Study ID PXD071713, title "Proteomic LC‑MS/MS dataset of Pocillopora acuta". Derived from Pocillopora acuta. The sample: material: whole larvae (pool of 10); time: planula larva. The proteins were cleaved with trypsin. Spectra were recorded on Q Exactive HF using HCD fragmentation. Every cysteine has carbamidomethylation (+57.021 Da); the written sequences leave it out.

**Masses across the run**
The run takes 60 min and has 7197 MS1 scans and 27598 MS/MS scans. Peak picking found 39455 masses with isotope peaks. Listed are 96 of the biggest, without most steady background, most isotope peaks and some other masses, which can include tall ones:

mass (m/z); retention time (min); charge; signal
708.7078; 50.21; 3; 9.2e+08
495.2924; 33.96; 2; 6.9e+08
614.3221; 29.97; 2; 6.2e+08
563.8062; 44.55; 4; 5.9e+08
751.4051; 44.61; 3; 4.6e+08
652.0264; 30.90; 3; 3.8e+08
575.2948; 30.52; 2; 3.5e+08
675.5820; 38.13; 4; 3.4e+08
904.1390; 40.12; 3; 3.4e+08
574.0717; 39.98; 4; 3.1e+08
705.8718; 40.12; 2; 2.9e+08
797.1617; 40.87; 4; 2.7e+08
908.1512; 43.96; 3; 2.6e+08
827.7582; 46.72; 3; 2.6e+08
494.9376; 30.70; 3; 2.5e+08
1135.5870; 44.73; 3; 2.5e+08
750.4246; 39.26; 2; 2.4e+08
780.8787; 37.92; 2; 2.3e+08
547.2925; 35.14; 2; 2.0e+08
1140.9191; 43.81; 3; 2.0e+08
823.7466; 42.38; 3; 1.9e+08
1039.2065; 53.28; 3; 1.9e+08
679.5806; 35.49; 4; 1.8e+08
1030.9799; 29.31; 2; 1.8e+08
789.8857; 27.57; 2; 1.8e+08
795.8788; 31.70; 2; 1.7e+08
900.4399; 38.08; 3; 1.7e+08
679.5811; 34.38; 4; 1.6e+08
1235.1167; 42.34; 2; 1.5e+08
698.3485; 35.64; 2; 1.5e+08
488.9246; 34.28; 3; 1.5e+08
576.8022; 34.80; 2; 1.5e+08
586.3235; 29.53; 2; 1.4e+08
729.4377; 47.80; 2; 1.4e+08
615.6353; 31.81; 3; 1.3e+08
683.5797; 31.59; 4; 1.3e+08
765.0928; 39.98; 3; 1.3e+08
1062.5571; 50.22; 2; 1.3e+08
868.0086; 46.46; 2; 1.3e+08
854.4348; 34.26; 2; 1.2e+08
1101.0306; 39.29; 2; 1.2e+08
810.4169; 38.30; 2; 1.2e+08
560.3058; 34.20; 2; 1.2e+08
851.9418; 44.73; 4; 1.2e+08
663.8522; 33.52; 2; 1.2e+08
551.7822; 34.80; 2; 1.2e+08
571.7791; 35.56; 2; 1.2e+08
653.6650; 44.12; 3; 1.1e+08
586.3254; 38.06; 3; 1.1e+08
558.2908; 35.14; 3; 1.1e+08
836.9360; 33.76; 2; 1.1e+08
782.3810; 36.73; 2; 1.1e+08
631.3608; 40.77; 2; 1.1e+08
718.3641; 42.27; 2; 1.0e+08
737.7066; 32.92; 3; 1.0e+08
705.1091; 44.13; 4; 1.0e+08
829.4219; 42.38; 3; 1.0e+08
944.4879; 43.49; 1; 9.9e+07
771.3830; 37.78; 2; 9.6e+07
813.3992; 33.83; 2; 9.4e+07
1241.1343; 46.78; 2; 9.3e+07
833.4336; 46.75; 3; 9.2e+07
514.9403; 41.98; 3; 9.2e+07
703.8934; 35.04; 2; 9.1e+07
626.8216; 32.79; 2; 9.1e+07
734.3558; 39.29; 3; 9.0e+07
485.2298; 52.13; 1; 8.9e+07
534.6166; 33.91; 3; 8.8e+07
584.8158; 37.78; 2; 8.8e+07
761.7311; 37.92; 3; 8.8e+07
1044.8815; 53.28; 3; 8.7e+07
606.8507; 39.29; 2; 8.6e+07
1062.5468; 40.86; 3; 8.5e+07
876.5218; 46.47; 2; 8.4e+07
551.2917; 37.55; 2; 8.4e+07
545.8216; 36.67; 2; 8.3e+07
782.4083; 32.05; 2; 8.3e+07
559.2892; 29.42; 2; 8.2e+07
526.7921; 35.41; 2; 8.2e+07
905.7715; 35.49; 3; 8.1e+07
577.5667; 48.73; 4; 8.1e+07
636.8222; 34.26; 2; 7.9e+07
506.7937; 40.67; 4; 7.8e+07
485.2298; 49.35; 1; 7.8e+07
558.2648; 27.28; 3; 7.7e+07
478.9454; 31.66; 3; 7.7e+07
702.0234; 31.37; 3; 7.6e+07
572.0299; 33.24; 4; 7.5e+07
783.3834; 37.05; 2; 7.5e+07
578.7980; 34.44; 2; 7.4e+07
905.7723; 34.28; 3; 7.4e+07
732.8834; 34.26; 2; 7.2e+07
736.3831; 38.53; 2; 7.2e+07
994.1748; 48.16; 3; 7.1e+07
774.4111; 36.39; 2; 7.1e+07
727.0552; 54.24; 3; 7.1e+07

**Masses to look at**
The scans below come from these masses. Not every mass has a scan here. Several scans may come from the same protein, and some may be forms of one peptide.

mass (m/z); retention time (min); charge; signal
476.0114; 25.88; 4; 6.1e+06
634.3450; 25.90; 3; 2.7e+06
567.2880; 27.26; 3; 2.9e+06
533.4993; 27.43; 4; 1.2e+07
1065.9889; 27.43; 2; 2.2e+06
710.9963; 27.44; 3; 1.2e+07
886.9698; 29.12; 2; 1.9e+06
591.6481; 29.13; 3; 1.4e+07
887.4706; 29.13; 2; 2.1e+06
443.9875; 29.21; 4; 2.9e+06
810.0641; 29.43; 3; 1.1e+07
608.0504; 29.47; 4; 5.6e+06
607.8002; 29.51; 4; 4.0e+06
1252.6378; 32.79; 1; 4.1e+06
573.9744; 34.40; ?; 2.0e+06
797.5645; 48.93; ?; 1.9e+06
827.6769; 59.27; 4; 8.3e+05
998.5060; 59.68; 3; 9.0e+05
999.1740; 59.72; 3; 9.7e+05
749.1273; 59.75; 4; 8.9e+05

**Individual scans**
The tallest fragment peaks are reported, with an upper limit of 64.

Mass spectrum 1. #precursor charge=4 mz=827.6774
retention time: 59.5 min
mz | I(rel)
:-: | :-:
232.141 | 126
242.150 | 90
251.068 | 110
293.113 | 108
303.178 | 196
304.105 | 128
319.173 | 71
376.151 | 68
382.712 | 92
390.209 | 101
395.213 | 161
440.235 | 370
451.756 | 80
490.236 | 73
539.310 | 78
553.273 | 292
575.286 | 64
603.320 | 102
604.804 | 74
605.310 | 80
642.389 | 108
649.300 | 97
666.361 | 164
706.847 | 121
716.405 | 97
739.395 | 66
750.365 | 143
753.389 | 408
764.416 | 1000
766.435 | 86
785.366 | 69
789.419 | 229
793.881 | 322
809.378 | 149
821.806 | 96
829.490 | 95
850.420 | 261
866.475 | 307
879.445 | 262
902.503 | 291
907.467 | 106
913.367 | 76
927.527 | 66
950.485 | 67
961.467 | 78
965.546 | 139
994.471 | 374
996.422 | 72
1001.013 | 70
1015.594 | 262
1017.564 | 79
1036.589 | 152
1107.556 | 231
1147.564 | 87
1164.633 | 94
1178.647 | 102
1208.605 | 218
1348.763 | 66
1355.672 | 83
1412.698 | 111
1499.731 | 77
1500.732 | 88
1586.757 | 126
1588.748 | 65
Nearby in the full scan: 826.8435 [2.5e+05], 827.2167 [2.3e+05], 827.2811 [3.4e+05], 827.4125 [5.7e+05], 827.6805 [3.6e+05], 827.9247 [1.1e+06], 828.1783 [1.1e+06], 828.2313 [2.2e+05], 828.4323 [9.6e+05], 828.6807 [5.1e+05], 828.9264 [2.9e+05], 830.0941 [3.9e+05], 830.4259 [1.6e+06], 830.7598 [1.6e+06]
Interpreted peaks:
y2 232.141
internal YE 293.113
y3 303.178
y7²⁺ 382.712
b7²⁺ 395.213
y4 440.235
b8²⁺ 451.756
y5 539.310
y11²⁺ 604.804
y11²⁺ 13C 605.310
b6 642.389
y13²⁺ 706.847
y14²⁺ 750.365
y7 764.416
y15-NH3²⁺ 785.366
b7 789.419
y15²⁺ 793.881
y16²⁺ 850.420
y8 879.445
b8 902.503
y18²⁺ 950.485
y9 994.471
y19²⁺ 1001.013
b9 1015.594
y10 1107.556
b10 1178.647
y11 1208.605
y12 1355.672
y13 1412.698
y14 1499.731
y14 13C 1500.732
y15 1586.757
Interpretation: SVKDLVM(ox)LLYETSLLSSGFTLDDPQVHAGR
Assignment confidence: very high, 99%
Could also be: none
From: Histidine kinase/HSP90-like ATPase domain-containing protein (pdam_00020440, A0A3M6UM75, Pocillopora damicornis)

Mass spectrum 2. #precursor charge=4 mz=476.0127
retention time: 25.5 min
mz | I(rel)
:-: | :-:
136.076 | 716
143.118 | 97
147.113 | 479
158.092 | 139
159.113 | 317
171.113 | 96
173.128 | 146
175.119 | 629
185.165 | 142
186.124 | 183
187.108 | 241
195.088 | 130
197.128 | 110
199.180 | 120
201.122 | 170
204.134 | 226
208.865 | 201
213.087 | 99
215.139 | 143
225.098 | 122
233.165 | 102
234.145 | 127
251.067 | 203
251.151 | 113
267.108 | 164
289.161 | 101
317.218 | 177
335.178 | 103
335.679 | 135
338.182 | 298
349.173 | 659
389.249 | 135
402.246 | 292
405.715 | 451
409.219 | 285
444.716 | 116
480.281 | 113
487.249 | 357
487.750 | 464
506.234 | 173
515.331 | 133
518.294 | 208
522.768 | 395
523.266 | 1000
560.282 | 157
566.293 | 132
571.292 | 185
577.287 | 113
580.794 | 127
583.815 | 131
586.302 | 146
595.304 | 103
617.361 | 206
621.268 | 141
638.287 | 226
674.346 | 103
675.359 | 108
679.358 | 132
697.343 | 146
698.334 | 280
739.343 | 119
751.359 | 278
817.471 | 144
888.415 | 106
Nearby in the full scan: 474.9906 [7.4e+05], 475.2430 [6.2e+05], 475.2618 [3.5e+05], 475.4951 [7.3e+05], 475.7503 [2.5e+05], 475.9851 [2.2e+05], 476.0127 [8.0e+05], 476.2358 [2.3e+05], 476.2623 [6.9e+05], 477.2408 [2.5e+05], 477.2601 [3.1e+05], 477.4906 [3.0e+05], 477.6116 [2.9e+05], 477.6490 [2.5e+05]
Interpreted peaks:
y1-NH3 158.092
y1 175.119
y3-H2O²⁺ 186.124
y3 389.249
y4 518.294
b10-H2O²⁺ 577.287
y10²⁺ 583.815
b10²⁺ 586.302
y5 617.361
y7 817.471
Interpretation: KHLELNPDHSIVETLR
Assignment confidence: high, 90%
Could also be: none
From: Histidine kinase/HSP90-like ATPase domain-containing protein (pdam_00020440, A0A3M6UM75, Pocillopora damicornis)

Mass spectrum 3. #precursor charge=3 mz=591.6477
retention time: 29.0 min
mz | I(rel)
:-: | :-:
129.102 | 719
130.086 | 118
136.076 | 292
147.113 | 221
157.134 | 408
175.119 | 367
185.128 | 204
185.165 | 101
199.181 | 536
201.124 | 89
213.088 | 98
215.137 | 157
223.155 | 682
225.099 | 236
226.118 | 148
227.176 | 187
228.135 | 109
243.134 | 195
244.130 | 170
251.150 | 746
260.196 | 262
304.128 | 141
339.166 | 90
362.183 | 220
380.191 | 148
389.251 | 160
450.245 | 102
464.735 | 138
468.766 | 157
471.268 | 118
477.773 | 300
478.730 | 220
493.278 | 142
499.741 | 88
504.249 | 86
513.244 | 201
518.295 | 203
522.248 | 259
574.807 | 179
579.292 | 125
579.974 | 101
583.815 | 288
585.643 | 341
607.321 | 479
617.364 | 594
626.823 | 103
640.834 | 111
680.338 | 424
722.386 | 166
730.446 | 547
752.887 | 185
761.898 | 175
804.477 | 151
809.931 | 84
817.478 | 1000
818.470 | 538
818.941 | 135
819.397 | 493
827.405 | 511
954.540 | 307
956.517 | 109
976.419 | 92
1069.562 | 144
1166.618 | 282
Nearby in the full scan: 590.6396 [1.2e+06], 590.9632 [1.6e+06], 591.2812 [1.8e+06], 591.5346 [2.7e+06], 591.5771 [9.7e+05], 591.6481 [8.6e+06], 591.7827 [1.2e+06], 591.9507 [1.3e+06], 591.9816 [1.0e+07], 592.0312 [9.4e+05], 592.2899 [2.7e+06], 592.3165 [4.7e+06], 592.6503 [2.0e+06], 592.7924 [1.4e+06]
Relative to scan 2, this peptide measures about 128.10 Da lighter. Recurring here: scan 2's y1, y3, y4, y5, y7 and y10²⁺. Shifted by that mass, divided by the ion's charge: that scan's b10²⁺ to 522.248 (b9²⁺ here).
Interpreted peaks:
y1 175.119
internal SI 201.124
internal PD 213.088
internal TL 215.137
a2 223.155
internal HS 225.099
internal LN 228.135
internal LE 243.134
b2 251.150
b3-H2O 362.183
b3 380.191
y3 389.251
y8-H2O²⁺ 468.766
y8²⁺ 477.773
b8²⁺ 478.730
b4 493.278
b9-H2O²⁺ 513.244
y4 518.295
b9²⁺ 522.248
y10-H2O²⁺ 574.807
y10²⁺ 583.815
precursor-H2O³⁺ 585.643
b5 607.321
y5 617.364
y11²⁺ 640.834
y6 730.446
y13-H2O²⁺ 752.887
y13²⁺ 761.898
y14-NH3²⁺ 809.931
y7 817.478
b7 819.397
y8 954.540
y9 1069.562
y10 1166.618
Interpretation: HLELNPDHSIVETLR
Assignment confidence: very high, 99%
Could also be: none
From: Histidine kinase/HSP90-like ATPase domain-containing protein (pdam_00020440, A0A3M6UM75, Pocillopora damicornis)

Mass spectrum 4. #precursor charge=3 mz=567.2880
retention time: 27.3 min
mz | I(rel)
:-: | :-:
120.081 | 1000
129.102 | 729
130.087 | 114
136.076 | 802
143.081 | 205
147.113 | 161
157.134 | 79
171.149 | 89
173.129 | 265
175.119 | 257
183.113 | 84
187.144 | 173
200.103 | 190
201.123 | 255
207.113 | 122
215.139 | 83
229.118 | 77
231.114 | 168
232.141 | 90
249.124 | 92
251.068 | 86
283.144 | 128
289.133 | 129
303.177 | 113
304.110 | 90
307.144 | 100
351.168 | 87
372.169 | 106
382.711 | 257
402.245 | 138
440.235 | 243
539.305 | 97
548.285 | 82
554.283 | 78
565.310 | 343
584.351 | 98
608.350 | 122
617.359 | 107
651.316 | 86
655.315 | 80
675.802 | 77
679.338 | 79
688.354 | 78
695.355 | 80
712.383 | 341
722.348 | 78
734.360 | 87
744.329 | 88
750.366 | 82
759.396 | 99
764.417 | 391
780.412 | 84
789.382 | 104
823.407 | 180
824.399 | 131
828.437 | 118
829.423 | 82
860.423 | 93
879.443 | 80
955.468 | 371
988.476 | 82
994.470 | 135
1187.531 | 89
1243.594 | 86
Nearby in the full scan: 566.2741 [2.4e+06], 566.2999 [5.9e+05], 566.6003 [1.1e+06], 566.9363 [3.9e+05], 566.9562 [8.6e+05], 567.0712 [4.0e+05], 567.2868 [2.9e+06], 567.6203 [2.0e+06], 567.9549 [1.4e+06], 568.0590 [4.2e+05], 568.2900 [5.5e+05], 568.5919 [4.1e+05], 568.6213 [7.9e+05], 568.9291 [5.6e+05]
Against scan 1, the neutral mass is about 1607.84 Da lighter. Shared peaks include scan 1's y3, y4, y5, y7, y7²⁺, y8, y9 and y14²⁺.
Interpreted peaks:
immonium F 120.081
a2 173.129
y1 175.119
b2-H2O 183.113
b2 201.123
y2 232.141
y3 303.177
y7²⁺ 382.711
y4 440.235
y5 539.305
y10²⁺ 554.283
y14²⁺ 750.366
y7 764.417
y8 879.443
y9 994.470
b12-NH3 1243.594
Interpretation: LSSGFTLDDPQVHAGR
Assignment confidence: very high, 99%
Could also be: none
From: Histidine kinase/HSP90-like ATPase domain-containing protein (pdam_00020440, A0A3M6UM75, Pocillopora damicornis)

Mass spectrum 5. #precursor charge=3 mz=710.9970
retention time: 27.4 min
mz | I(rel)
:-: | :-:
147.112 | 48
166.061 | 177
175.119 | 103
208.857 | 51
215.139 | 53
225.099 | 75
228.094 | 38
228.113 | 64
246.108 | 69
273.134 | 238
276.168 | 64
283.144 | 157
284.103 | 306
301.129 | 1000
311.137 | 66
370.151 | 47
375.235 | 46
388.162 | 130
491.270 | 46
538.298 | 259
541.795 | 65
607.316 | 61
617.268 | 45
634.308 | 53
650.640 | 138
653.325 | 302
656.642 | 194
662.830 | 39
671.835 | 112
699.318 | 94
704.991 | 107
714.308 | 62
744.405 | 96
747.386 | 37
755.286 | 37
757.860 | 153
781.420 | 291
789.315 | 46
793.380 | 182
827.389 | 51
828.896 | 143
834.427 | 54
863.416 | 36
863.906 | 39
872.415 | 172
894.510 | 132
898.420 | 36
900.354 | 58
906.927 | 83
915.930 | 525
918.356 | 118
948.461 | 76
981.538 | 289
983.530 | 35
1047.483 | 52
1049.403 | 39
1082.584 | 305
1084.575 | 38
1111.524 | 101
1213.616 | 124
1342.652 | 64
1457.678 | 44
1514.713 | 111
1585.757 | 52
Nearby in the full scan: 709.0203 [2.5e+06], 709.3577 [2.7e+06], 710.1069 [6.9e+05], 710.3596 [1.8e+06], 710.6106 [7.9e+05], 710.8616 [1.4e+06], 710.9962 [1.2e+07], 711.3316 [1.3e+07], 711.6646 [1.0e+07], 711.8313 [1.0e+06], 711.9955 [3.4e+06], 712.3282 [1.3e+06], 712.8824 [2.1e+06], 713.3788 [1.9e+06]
Interpreted peaks:
y1 175.119
internal HS 225.099
internal SSA 246.108
a2 273.134
y2 276.168
b2 301.129
b3-H2O 370.151
y3 375.235
b3 388.162
y8²⁺ 491.270
y4 538.298
y9²⁺ 541.795
y10²⁺ 607.316
b6 617.268
y5 653.325
y18³⁺ 656.642
y11-H2O²⁺ 662.830
y11²⁺ 671.835
precursor-H2O³⁺ 704.991
y13²⁺ 757.860
y6 781.420
b8 789.315
y14²⁺ 793.380
y15²⁺ 828.896
y16-H2O²⁺ 863.416
y16-NH3²⁺ 863.906
y16²⁺ 872.415
y7 894.510
b9-H2O 900.354
y17-H2O²⁺ 906.927
y17²⁺ 915.930
b9 918.356
y8 981.538
b10 1049.403
y9 1082.584
y10 1213.616
y12 1457.678
y13 1514.713
y14 1585.757
Interpretation: YHSSAAGDEMTSLKDYVTR
Assignment confidence: very high, 99%
Could also be: none
From: Histidine kinase/HSP90-like ATPase domain-containing protein (pdam_00020440, A0A3M6UM75, Pocillopora damicornis)

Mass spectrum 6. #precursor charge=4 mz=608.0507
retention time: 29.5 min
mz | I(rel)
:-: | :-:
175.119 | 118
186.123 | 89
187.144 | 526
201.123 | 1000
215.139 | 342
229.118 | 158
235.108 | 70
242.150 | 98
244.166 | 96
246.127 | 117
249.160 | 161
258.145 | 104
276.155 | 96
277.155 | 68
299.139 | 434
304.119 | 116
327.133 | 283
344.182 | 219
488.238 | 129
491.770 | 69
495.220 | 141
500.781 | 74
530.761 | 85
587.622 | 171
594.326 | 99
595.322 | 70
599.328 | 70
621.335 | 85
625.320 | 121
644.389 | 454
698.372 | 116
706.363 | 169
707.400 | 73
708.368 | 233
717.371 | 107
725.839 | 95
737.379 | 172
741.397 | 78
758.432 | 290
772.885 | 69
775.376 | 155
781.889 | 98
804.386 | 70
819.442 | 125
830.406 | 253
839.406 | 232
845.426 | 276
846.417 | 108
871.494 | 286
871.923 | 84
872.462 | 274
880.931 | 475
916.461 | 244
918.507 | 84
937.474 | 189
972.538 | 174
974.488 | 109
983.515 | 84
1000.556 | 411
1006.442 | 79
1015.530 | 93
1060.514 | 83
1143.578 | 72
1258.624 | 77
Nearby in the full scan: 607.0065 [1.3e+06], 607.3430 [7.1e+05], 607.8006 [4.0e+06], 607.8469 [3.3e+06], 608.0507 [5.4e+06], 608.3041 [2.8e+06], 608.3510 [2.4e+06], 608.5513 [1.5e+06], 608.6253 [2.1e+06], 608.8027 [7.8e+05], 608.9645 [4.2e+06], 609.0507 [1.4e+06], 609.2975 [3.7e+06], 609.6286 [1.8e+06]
Interpreted peaks:
y1 175.119
a2 201.123
b2 229.118
y16³⁺ 587.622
y5 621.335
y17³⁺ 625.320
y6 708.368
y13²⁺ 737.379
y15²⁺ 830.406
y7 845.426
y16-H2O²⁺ 871.923
y16²⁺ 880.931
y8 916.461
y17²⁺ 937.474
y9 1015.530
y11 1258.624
Interpretation: DIYYITGESKDQVAHSAFVER selected as M+1
Assignment confidence: very high, 99%
Could also be: none
From: Histidine kinase/HSP90-like ATPase domain-containing protein (pdam_00020440, A0A3M6UM75, Pocillopora damicornis)

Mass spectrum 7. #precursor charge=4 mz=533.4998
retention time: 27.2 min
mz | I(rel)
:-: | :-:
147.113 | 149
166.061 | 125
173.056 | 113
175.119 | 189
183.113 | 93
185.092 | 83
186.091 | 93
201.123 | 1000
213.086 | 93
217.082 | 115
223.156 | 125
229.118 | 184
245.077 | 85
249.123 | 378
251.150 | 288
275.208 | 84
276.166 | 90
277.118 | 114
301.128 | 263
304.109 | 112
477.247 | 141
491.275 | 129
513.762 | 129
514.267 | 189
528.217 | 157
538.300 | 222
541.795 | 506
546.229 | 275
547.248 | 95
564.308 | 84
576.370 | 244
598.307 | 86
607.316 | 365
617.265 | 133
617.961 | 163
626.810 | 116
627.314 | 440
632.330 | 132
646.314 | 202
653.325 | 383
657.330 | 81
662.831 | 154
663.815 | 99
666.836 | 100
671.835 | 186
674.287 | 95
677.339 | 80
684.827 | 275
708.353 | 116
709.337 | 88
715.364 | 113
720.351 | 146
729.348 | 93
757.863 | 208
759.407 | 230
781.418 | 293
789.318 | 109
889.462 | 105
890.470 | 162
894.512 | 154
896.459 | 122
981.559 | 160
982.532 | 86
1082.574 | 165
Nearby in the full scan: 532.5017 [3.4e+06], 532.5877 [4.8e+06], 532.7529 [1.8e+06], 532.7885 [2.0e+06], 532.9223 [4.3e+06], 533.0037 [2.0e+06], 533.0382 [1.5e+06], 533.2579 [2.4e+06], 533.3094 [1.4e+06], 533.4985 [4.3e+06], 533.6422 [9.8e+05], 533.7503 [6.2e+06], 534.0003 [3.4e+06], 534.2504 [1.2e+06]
Same neutral mass as scan 5, at another charge and at about the same time. The peaks in common include scan 5's y6, y7, y8²⁺, y9, y9²⁺, y10²⁺, y11²⁺ and y13²⁺.
Interpreted peaks:
y1 175.119
y2 276.166
b2 301.128
y8²⁺ 491.275
b5-H2O 528.217
y4 538.300
y9²⁺ 541.795
b5 546.229
y10-H2O²⁺ 598.307
y10²⁺ 607.316
b6 617.265
y5 653.325
y11-H2O²⁺ 662.831
y11²⁺ 671.835
b7 674.287
y12-H2O²⁺ 720.351
y12²⁺ 729.348
y13²⁺ 757.863
y6 781.418
b8 789.318
y7 894.512
y9 1082.574
Interpretation: YHSSAAGDEMTSLKDYVTR
Assignment confidence: very high, 99%
Could also be: none
From: Histidine kinase/HSP90-like ATPase domain-containing protein (pdam_00020440, A0A3M6UM75, Pocillopora damicornis)

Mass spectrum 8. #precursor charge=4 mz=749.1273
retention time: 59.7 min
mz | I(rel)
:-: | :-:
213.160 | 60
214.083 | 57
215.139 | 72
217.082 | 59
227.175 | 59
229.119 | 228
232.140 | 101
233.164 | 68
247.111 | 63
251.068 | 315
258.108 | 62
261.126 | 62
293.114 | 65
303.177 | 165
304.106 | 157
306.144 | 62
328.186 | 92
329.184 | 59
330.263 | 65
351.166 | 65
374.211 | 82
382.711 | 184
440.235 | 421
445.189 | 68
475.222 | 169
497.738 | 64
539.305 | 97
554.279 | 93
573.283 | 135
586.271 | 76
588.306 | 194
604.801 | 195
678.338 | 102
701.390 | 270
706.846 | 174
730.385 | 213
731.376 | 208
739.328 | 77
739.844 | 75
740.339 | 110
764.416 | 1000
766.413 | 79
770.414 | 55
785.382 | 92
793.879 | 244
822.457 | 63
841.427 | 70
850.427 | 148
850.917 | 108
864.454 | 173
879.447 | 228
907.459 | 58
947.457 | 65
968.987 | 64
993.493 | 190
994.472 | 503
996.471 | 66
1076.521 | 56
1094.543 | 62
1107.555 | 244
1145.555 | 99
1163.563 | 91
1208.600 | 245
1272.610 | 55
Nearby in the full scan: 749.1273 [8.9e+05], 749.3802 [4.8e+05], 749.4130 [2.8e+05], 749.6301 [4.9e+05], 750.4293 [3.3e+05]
Relative to scan 1, the neutral mass is about 314.20 Da lighter. Recurring here: that scan's y8, y9, y10, y11, y11²⁺, y13²⁺, y15²⁺ and y16²⁺. Shifted by that mass: scan 1's b6 to 328.186 (b3 here), b7 to 475.222 (b4 here), b8 to 588.306 (b5 here), b9 to 701.390 (b6 here), b10 to 864.454 (b7 here).
Interpreted peaks:
internal LV 213.160
internal TL 215.139
internal LL 227.175
b2 229.119
y2 232.140
internal VM(ox) 247.111
internal M(ox)L 261.126
internal YE 293.114
y3 303.177
internal GFT 306.144
b3 328.186
internal M(ox)LL 374.211
y7²⁺ 382.711
y4 440.235
internal TLDD 445.189
b4 475.222
y9²⁺ 497.738
y5 539.305
y10²⁺ 554.279
b5 588.306
y11²⁺ 604.801
y12²⁺ 678.338
b6 701.390
y13²⁺ 706.846
y7 764.416
y15²⁺ 793.879
y16²⁺ 850.427
b7 864.454
y8 879.447
b8 993.493
y9 994.472
b9 1094.543
y10 1107.555
b10-H2O 1163.563
y11 1208.600
Interpretation: DLVM(ox)LLYETSLLSSGFTLDDPQVHAGR
Assignment confidence: very high, 99%
Could also be: none
From: Histidine kinase/HSP90-like ATPase domain-containing protein (pdam_00020440, A0A3M6UM75, Pocillopora damicornis)

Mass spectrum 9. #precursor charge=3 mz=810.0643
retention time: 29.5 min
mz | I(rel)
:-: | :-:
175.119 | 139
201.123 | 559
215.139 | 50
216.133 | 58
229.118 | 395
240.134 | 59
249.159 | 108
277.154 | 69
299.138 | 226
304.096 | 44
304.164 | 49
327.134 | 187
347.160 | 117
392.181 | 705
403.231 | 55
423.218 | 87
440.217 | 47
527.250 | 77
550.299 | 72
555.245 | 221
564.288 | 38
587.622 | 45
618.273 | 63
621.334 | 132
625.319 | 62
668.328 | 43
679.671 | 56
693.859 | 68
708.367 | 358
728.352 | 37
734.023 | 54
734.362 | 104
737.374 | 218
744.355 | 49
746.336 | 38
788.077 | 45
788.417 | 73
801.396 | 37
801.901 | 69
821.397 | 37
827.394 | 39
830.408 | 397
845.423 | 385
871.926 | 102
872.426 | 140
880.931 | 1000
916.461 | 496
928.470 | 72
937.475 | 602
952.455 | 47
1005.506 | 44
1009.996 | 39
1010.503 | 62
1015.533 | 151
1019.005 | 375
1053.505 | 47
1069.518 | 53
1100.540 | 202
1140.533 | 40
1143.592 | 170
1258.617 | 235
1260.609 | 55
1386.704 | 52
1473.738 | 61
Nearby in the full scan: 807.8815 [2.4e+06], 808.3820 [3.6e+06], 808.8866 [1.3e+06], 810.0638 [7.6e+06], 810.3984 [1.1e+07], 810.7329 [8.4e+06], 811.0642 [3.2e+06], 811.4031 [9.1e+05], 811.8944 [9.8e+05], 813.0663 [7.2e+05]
Interpreted peaks:
y1 175.119
a2 201.123
internal IT 215.139
internal SK 216.133
b2 229.118
internal IY-CO 249.159
internal IY 277.154
internal YY-CO 299.138
y2 304.164
internal YY 327.134
b3 392.181
y3 403.231
y7²⁺ 423.218
internal IYY 440.217
a4 527.250
y4 550.299
b4 555.245
y5 621.334
b5 668.328
y18³⁺ 679.671
y12²⁺ 693.859
y6 708.367
y19³⁺ 734.023
y19³⁺ 13C 734.362
y13²⁺ 737.374
y14²⁺ 801.901
y15-H2O²⁺ 821.397
y15²⁺ 830.408
y7 845.423
y16-H2O²⁺ 871.926
y16-NH3²⁺ 872.426
y16²⁺ 880.931
y8 916.461
y17-H2O²⁺ 928.470
y17²⁺ 937.475
y18-H2O²⁺ 1009.996
y18-H2O²⁺ 13C 1010.503
y9 1015.533
y18²⁺ 1019.005
y19²⁺ 1100.540
y10 1143.592
y11 1258.617
y12 1386.704
y13 1473.738
Interpretation: DIYYITGESKDQVAHSAFVER
Assignment confidence: very high, 99%
Could also be: none
From: Histidine kinase/HSP90-like ATPase domain-containing protein (pdam_00020440, A0A3M6UM75, Pocillopora damicornis)

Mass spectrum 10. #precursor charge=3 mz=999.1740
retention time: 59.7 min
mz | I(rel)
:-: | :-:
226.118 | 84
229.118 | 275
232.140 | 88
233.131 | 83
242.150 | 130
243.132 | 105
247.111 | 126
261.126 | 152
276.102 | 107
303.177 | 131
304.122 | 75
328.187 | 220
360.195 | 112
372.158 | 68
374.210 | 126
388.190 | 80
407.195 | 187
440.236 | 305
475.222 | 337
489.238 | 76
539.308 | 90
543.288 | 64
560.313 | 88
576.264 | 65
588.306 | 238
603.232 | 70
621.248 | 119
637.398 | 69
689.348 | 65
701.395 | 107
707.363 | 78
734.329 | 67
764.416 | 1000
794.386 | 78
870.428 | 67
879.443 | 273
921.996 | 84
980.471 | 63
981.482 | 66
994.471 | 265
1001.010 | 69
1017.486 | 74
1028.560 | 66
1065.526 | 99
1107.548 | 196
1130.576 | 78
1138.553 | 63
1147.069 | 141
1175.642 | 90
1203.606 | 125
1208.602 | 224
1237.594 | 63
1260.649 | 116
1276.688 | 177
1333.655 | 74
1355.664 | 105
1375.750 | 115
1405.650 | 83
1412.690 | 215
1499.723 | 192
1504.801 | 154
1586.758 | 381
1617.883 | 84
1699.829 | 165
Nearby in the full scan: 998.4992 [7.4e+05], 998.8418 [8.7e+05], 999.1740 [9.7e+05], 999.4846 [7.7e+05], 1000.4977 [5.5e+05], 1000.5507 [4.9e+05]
Interpreted peaks:
internal PQ 226.118
b2 229.118
y2 232.140
internal M(ox)L-CO 233.131
internal VM(ox) 247.111
internal M(ox)L 261.126
y3 303.177
b3 328.187
internal LVM(ox) 360.195
internal M(ox)LL 374.210
y4 440.236
b4 475.222
y5 539.308
a5 560.313
b5 588.306
b6 701.395
y7 764.416
y8 879.443
y9 994.471
y19²⁺ 1001.010
y20²⁺ 1065.526
y10 1107.548
y21-NH3²⁺ 1138.553
y22²⁺ 1203.606
y11 1208.602
y24²⁺ 1333.655
y12 1355.664
y13 1412.690
y14 1499.723
y15 1586.758
y16 1699.829
Interpretation: DLVM(ox)LLYETSLLSSGFTLDDPQVHAGR selected as M+2
Assignment confidence: very high, 99%
Could also be: none
From: Histidine kinase/HSP90-like ATPase domain-containing protein (pdam_00020440, A0A3M6UM75, Pocillopora damicornis)

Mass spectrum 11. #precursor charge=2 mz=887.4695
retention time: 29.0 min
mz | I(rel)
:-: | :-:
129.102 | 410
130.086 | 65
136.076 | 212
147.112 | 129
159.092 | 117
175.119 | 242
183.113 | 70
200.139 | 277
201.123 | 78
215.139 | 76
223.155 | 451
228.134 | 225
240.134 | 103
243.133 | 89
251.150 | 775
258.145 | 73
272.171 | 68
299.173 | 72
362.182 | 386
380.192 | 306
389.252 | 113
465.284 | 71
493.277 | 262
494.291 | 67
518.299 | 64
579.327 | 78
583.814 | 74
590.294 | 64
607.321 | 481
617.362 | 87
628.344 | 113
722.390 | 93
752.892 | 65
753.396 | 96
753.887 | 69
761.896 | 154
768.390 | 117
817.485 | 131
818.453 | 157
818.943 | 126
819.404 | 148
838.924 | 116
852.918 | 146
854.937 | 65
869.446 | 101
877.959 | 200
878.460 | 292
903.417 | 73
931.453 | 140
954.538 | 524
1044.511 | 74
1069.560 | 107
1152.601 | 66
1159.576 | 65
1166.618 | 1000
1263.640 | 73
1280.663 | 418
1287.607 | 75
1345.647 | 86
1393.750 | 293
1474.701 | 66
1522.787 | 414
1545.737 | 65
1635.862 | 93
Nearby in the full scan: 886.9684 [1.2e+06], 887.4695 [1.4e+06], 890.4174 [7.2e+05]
Interpreted peaks:
y1 175.119
internal SI-H2O 183.113
internal LN-CO 200.139
internal SI 201.123
internal TL 215.139
a2 223.155
internal LN 228.134
internal LE 243.133
b2 251.150
b3-H2O 362.182
b3 380.192
y3 389.252
a4 465.284
b4 493.277
y4 518.299
a5 579.327
y10²⁺ 583.814
b5-NH3 590.294
b5 607.321
y5 617.362
y13-H2O²⁺ 752.892
y13-NH3²⁺ 753.396
y13²⁺ 761.896
y7 817.485
y14²⁺ 818.453
b7 819.404
precursor-H2O²⁺ 877.959
precursor-NH3²⁺ 878.460
y8 954.538
y9 1069.560
y10 1166.618
y11-NH3 1263.640
y11 1280.663
y12 1393.750
y13 1522.787
y14 1635.862
Interpretation: HLELNPDHSIVETLR selected as M+1
Assignment confidence: very high, 99%
Could also be: none
From: Histidine kinase/HSP90-like ATPase domain-containing protein (pdam_00020440, A0A3M6UM75, Pocillopora damicornis)

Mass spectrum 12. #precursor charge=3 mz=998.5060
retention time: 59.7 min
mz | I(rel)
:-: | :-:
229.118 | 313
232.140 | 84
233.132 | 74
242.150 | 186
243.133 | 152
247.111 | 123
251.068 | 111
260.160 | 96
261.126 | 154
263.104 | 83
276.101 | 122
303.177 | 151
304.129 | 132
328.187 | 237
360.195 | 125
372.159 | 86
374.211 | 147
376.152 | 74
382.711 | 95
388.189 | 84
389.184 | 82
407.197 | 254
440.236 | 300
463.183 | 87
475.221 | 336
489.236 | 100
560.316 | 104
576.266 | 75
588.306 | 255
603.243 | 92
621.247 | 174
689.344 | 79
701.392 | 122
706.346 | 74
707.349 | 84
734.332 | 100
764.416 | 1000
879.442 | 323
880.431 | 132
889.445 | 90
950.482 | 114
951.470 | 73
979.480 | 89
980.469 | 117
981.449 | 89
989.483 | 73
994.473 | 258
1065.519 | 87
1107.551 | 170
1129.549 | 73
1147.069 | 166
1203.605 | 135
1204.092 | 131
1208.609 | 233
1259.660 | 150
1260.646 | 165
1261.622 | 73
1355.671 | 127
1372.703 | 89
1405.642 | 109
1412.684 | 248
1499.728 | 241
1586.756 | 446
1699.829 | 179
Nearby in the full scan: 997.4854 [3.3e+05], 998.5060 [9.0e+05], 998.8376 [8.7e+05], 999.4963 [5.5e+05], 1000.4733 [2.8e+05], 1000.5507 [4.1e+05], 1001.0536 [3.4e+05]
The same neutral mass as scan 8, at another charge and at about the same time. Recurring here: scan 8's y3, y4, y7, y7²⁺, y8, y9, y10 and y11.
Interpreted peaks:
b2 229.118
y2 232.140
internal M(ox)L-CO 233.132
internal VM(ox) 247.111
internal M(ox)L 261.126
y3 303.177
b3 328.187
internal LVM(ox) 360.195
internal M(ox)LL 374.211
y7²⁺ 382.711
y4 440.236
b4 475.221
b5 588.306
b6 701.392
y7 764.416
y8 879.442
y24³⁺ 889.445
y18²⁺ 950.482
y9 994.473
y20²⁺ 1065.519
y10 1107.551
y21²⁺ 1147.069
y22²⁺ 1203.605
y11 1208.609
y12 1355.671
y13 1412.684
y14 1499.728
y15 1586.756
y16 1699.829
Interpretation: DLVM(ox)LLYETSLLSSGFTLDDPQVHAGR
Assignment confidence: very high, 99%
Could also be: none
From: Histidine kinase/HSP90-like ATPase domain-containing protein (pdam_00020440, A0A3M6UM75, Pocillopora damicornis)

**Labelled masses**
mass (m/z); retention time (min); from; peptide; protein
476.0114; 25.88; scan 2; KHLELNPDHSIVETLR; Histidine kinase/HSP90-like ATPase domain-containing protein (A0A3M6UM75)
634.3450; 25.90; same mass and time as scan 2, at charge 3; KHLELNPDHSIVETLR; Histidine kinase/HSP90-like ATPase domain-containing protein (A0A3M6UM75)
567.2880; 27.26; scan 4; LSSGFTLDDPQVHAGR; Histidine kinase/HSP90-like ATPase domain-containing protein (A0A3M6UM75)
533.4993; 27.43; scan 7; YHSSAAGDEMTSLKDYVTR; Histidine kinase/HSP90-like ATPase domain-containing protein (A0A3M6UM75)
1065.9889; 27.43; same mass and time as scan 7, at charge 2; YHSSAAGDEMTSLKDYVTR; Histidine kinase/HSP90-like ATPase domain-containing protein (A0A3M6UM75)
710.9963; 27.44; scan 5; YHSSAAGDEMTSLKDYVTR; Histidine kinase/HSP90-like ATPase domain-containing protein (A0A3M6UM75)
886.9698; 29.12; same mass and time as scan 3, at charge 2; HLELNPDHSIVETLR; Histidine kinase/HSP90-like ATPase domain-containing protein (A0A3M6UM75)
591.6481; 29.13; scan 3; HLELNPDHSIVETLR; Histidine kinase/HSP90-like ATPase domain-containing protein (A0A3M6UM75)
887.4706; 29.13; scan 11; HLELNPDHSIVETLR selected as M+1; Histidine kinase/HSP90-like ATPase domain-containing protein (A0A3M6UM75)
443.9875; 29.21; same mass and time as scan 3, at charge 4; HLELNPDHSIVETLR; Histidine kinase/HSP90-like ATPase domain-containing protein (A0A3M6UM75)
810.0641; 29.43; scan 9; DIYYITGESKDQVAHSAFVER; Histidine kinase/HSP90-like ATPase domain-containing protein (A0A3M6UM75)
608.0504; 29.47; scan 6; DIYYITGESKDQVAHSAFVER selected as M+1; Histidine kinase/HSP90-like ATPase domain-containing protein (A0A3M6UM75)
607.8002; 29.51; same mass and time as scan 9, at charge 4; DIYYITGESKDQVAHSAFVER; Histidine kinase/HSP90-like ATPase domain-containing protein (A0A3M6UM75)
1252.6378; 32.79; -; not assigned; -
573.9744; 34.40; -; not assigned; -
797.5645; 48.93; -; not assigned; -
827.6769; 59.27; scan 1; SVKDLVM(ox)LLYETSLLSSGFTLDDPQVHAGR; Histidine kinase/HSP90-like ATPase domain-containing protein (A0A3M6UM75)
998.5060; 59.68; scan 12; DLVM(ox)LLYETSLLSSGFTLDDPQVHAGR; Histidine kinase/HSP90-like ATPase domain-containing protein (A0A3M6UM75)
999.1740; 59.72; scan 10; DLVM(ox)LLYETSLLSSGFTLDDPQVHAGR selected as M+2; Histidine kinase/HSP90-like ATPase domain-containing protein (A0A3M6UM75)
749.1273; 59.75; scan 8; DLVM(ox)LLYETSLLSSGFTLDDPQVHAGR; Histidine kinase/HSP90-like ATPase domain-containing protein (A0A3M6UM75)

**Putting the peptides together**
- Scans 1, 2, 3, 4, 5, 6, 7, 8, 9, 10, 11 and 12: 7 peptides of Histidine kinase/HSP90-like ATPase domain-containing protein (pdam_00020440, A0A3M6UM75, Pocillopora damicornis). These scans cover residues 463-481, 488-508, 630-645 and 656-685 of its 733 residues.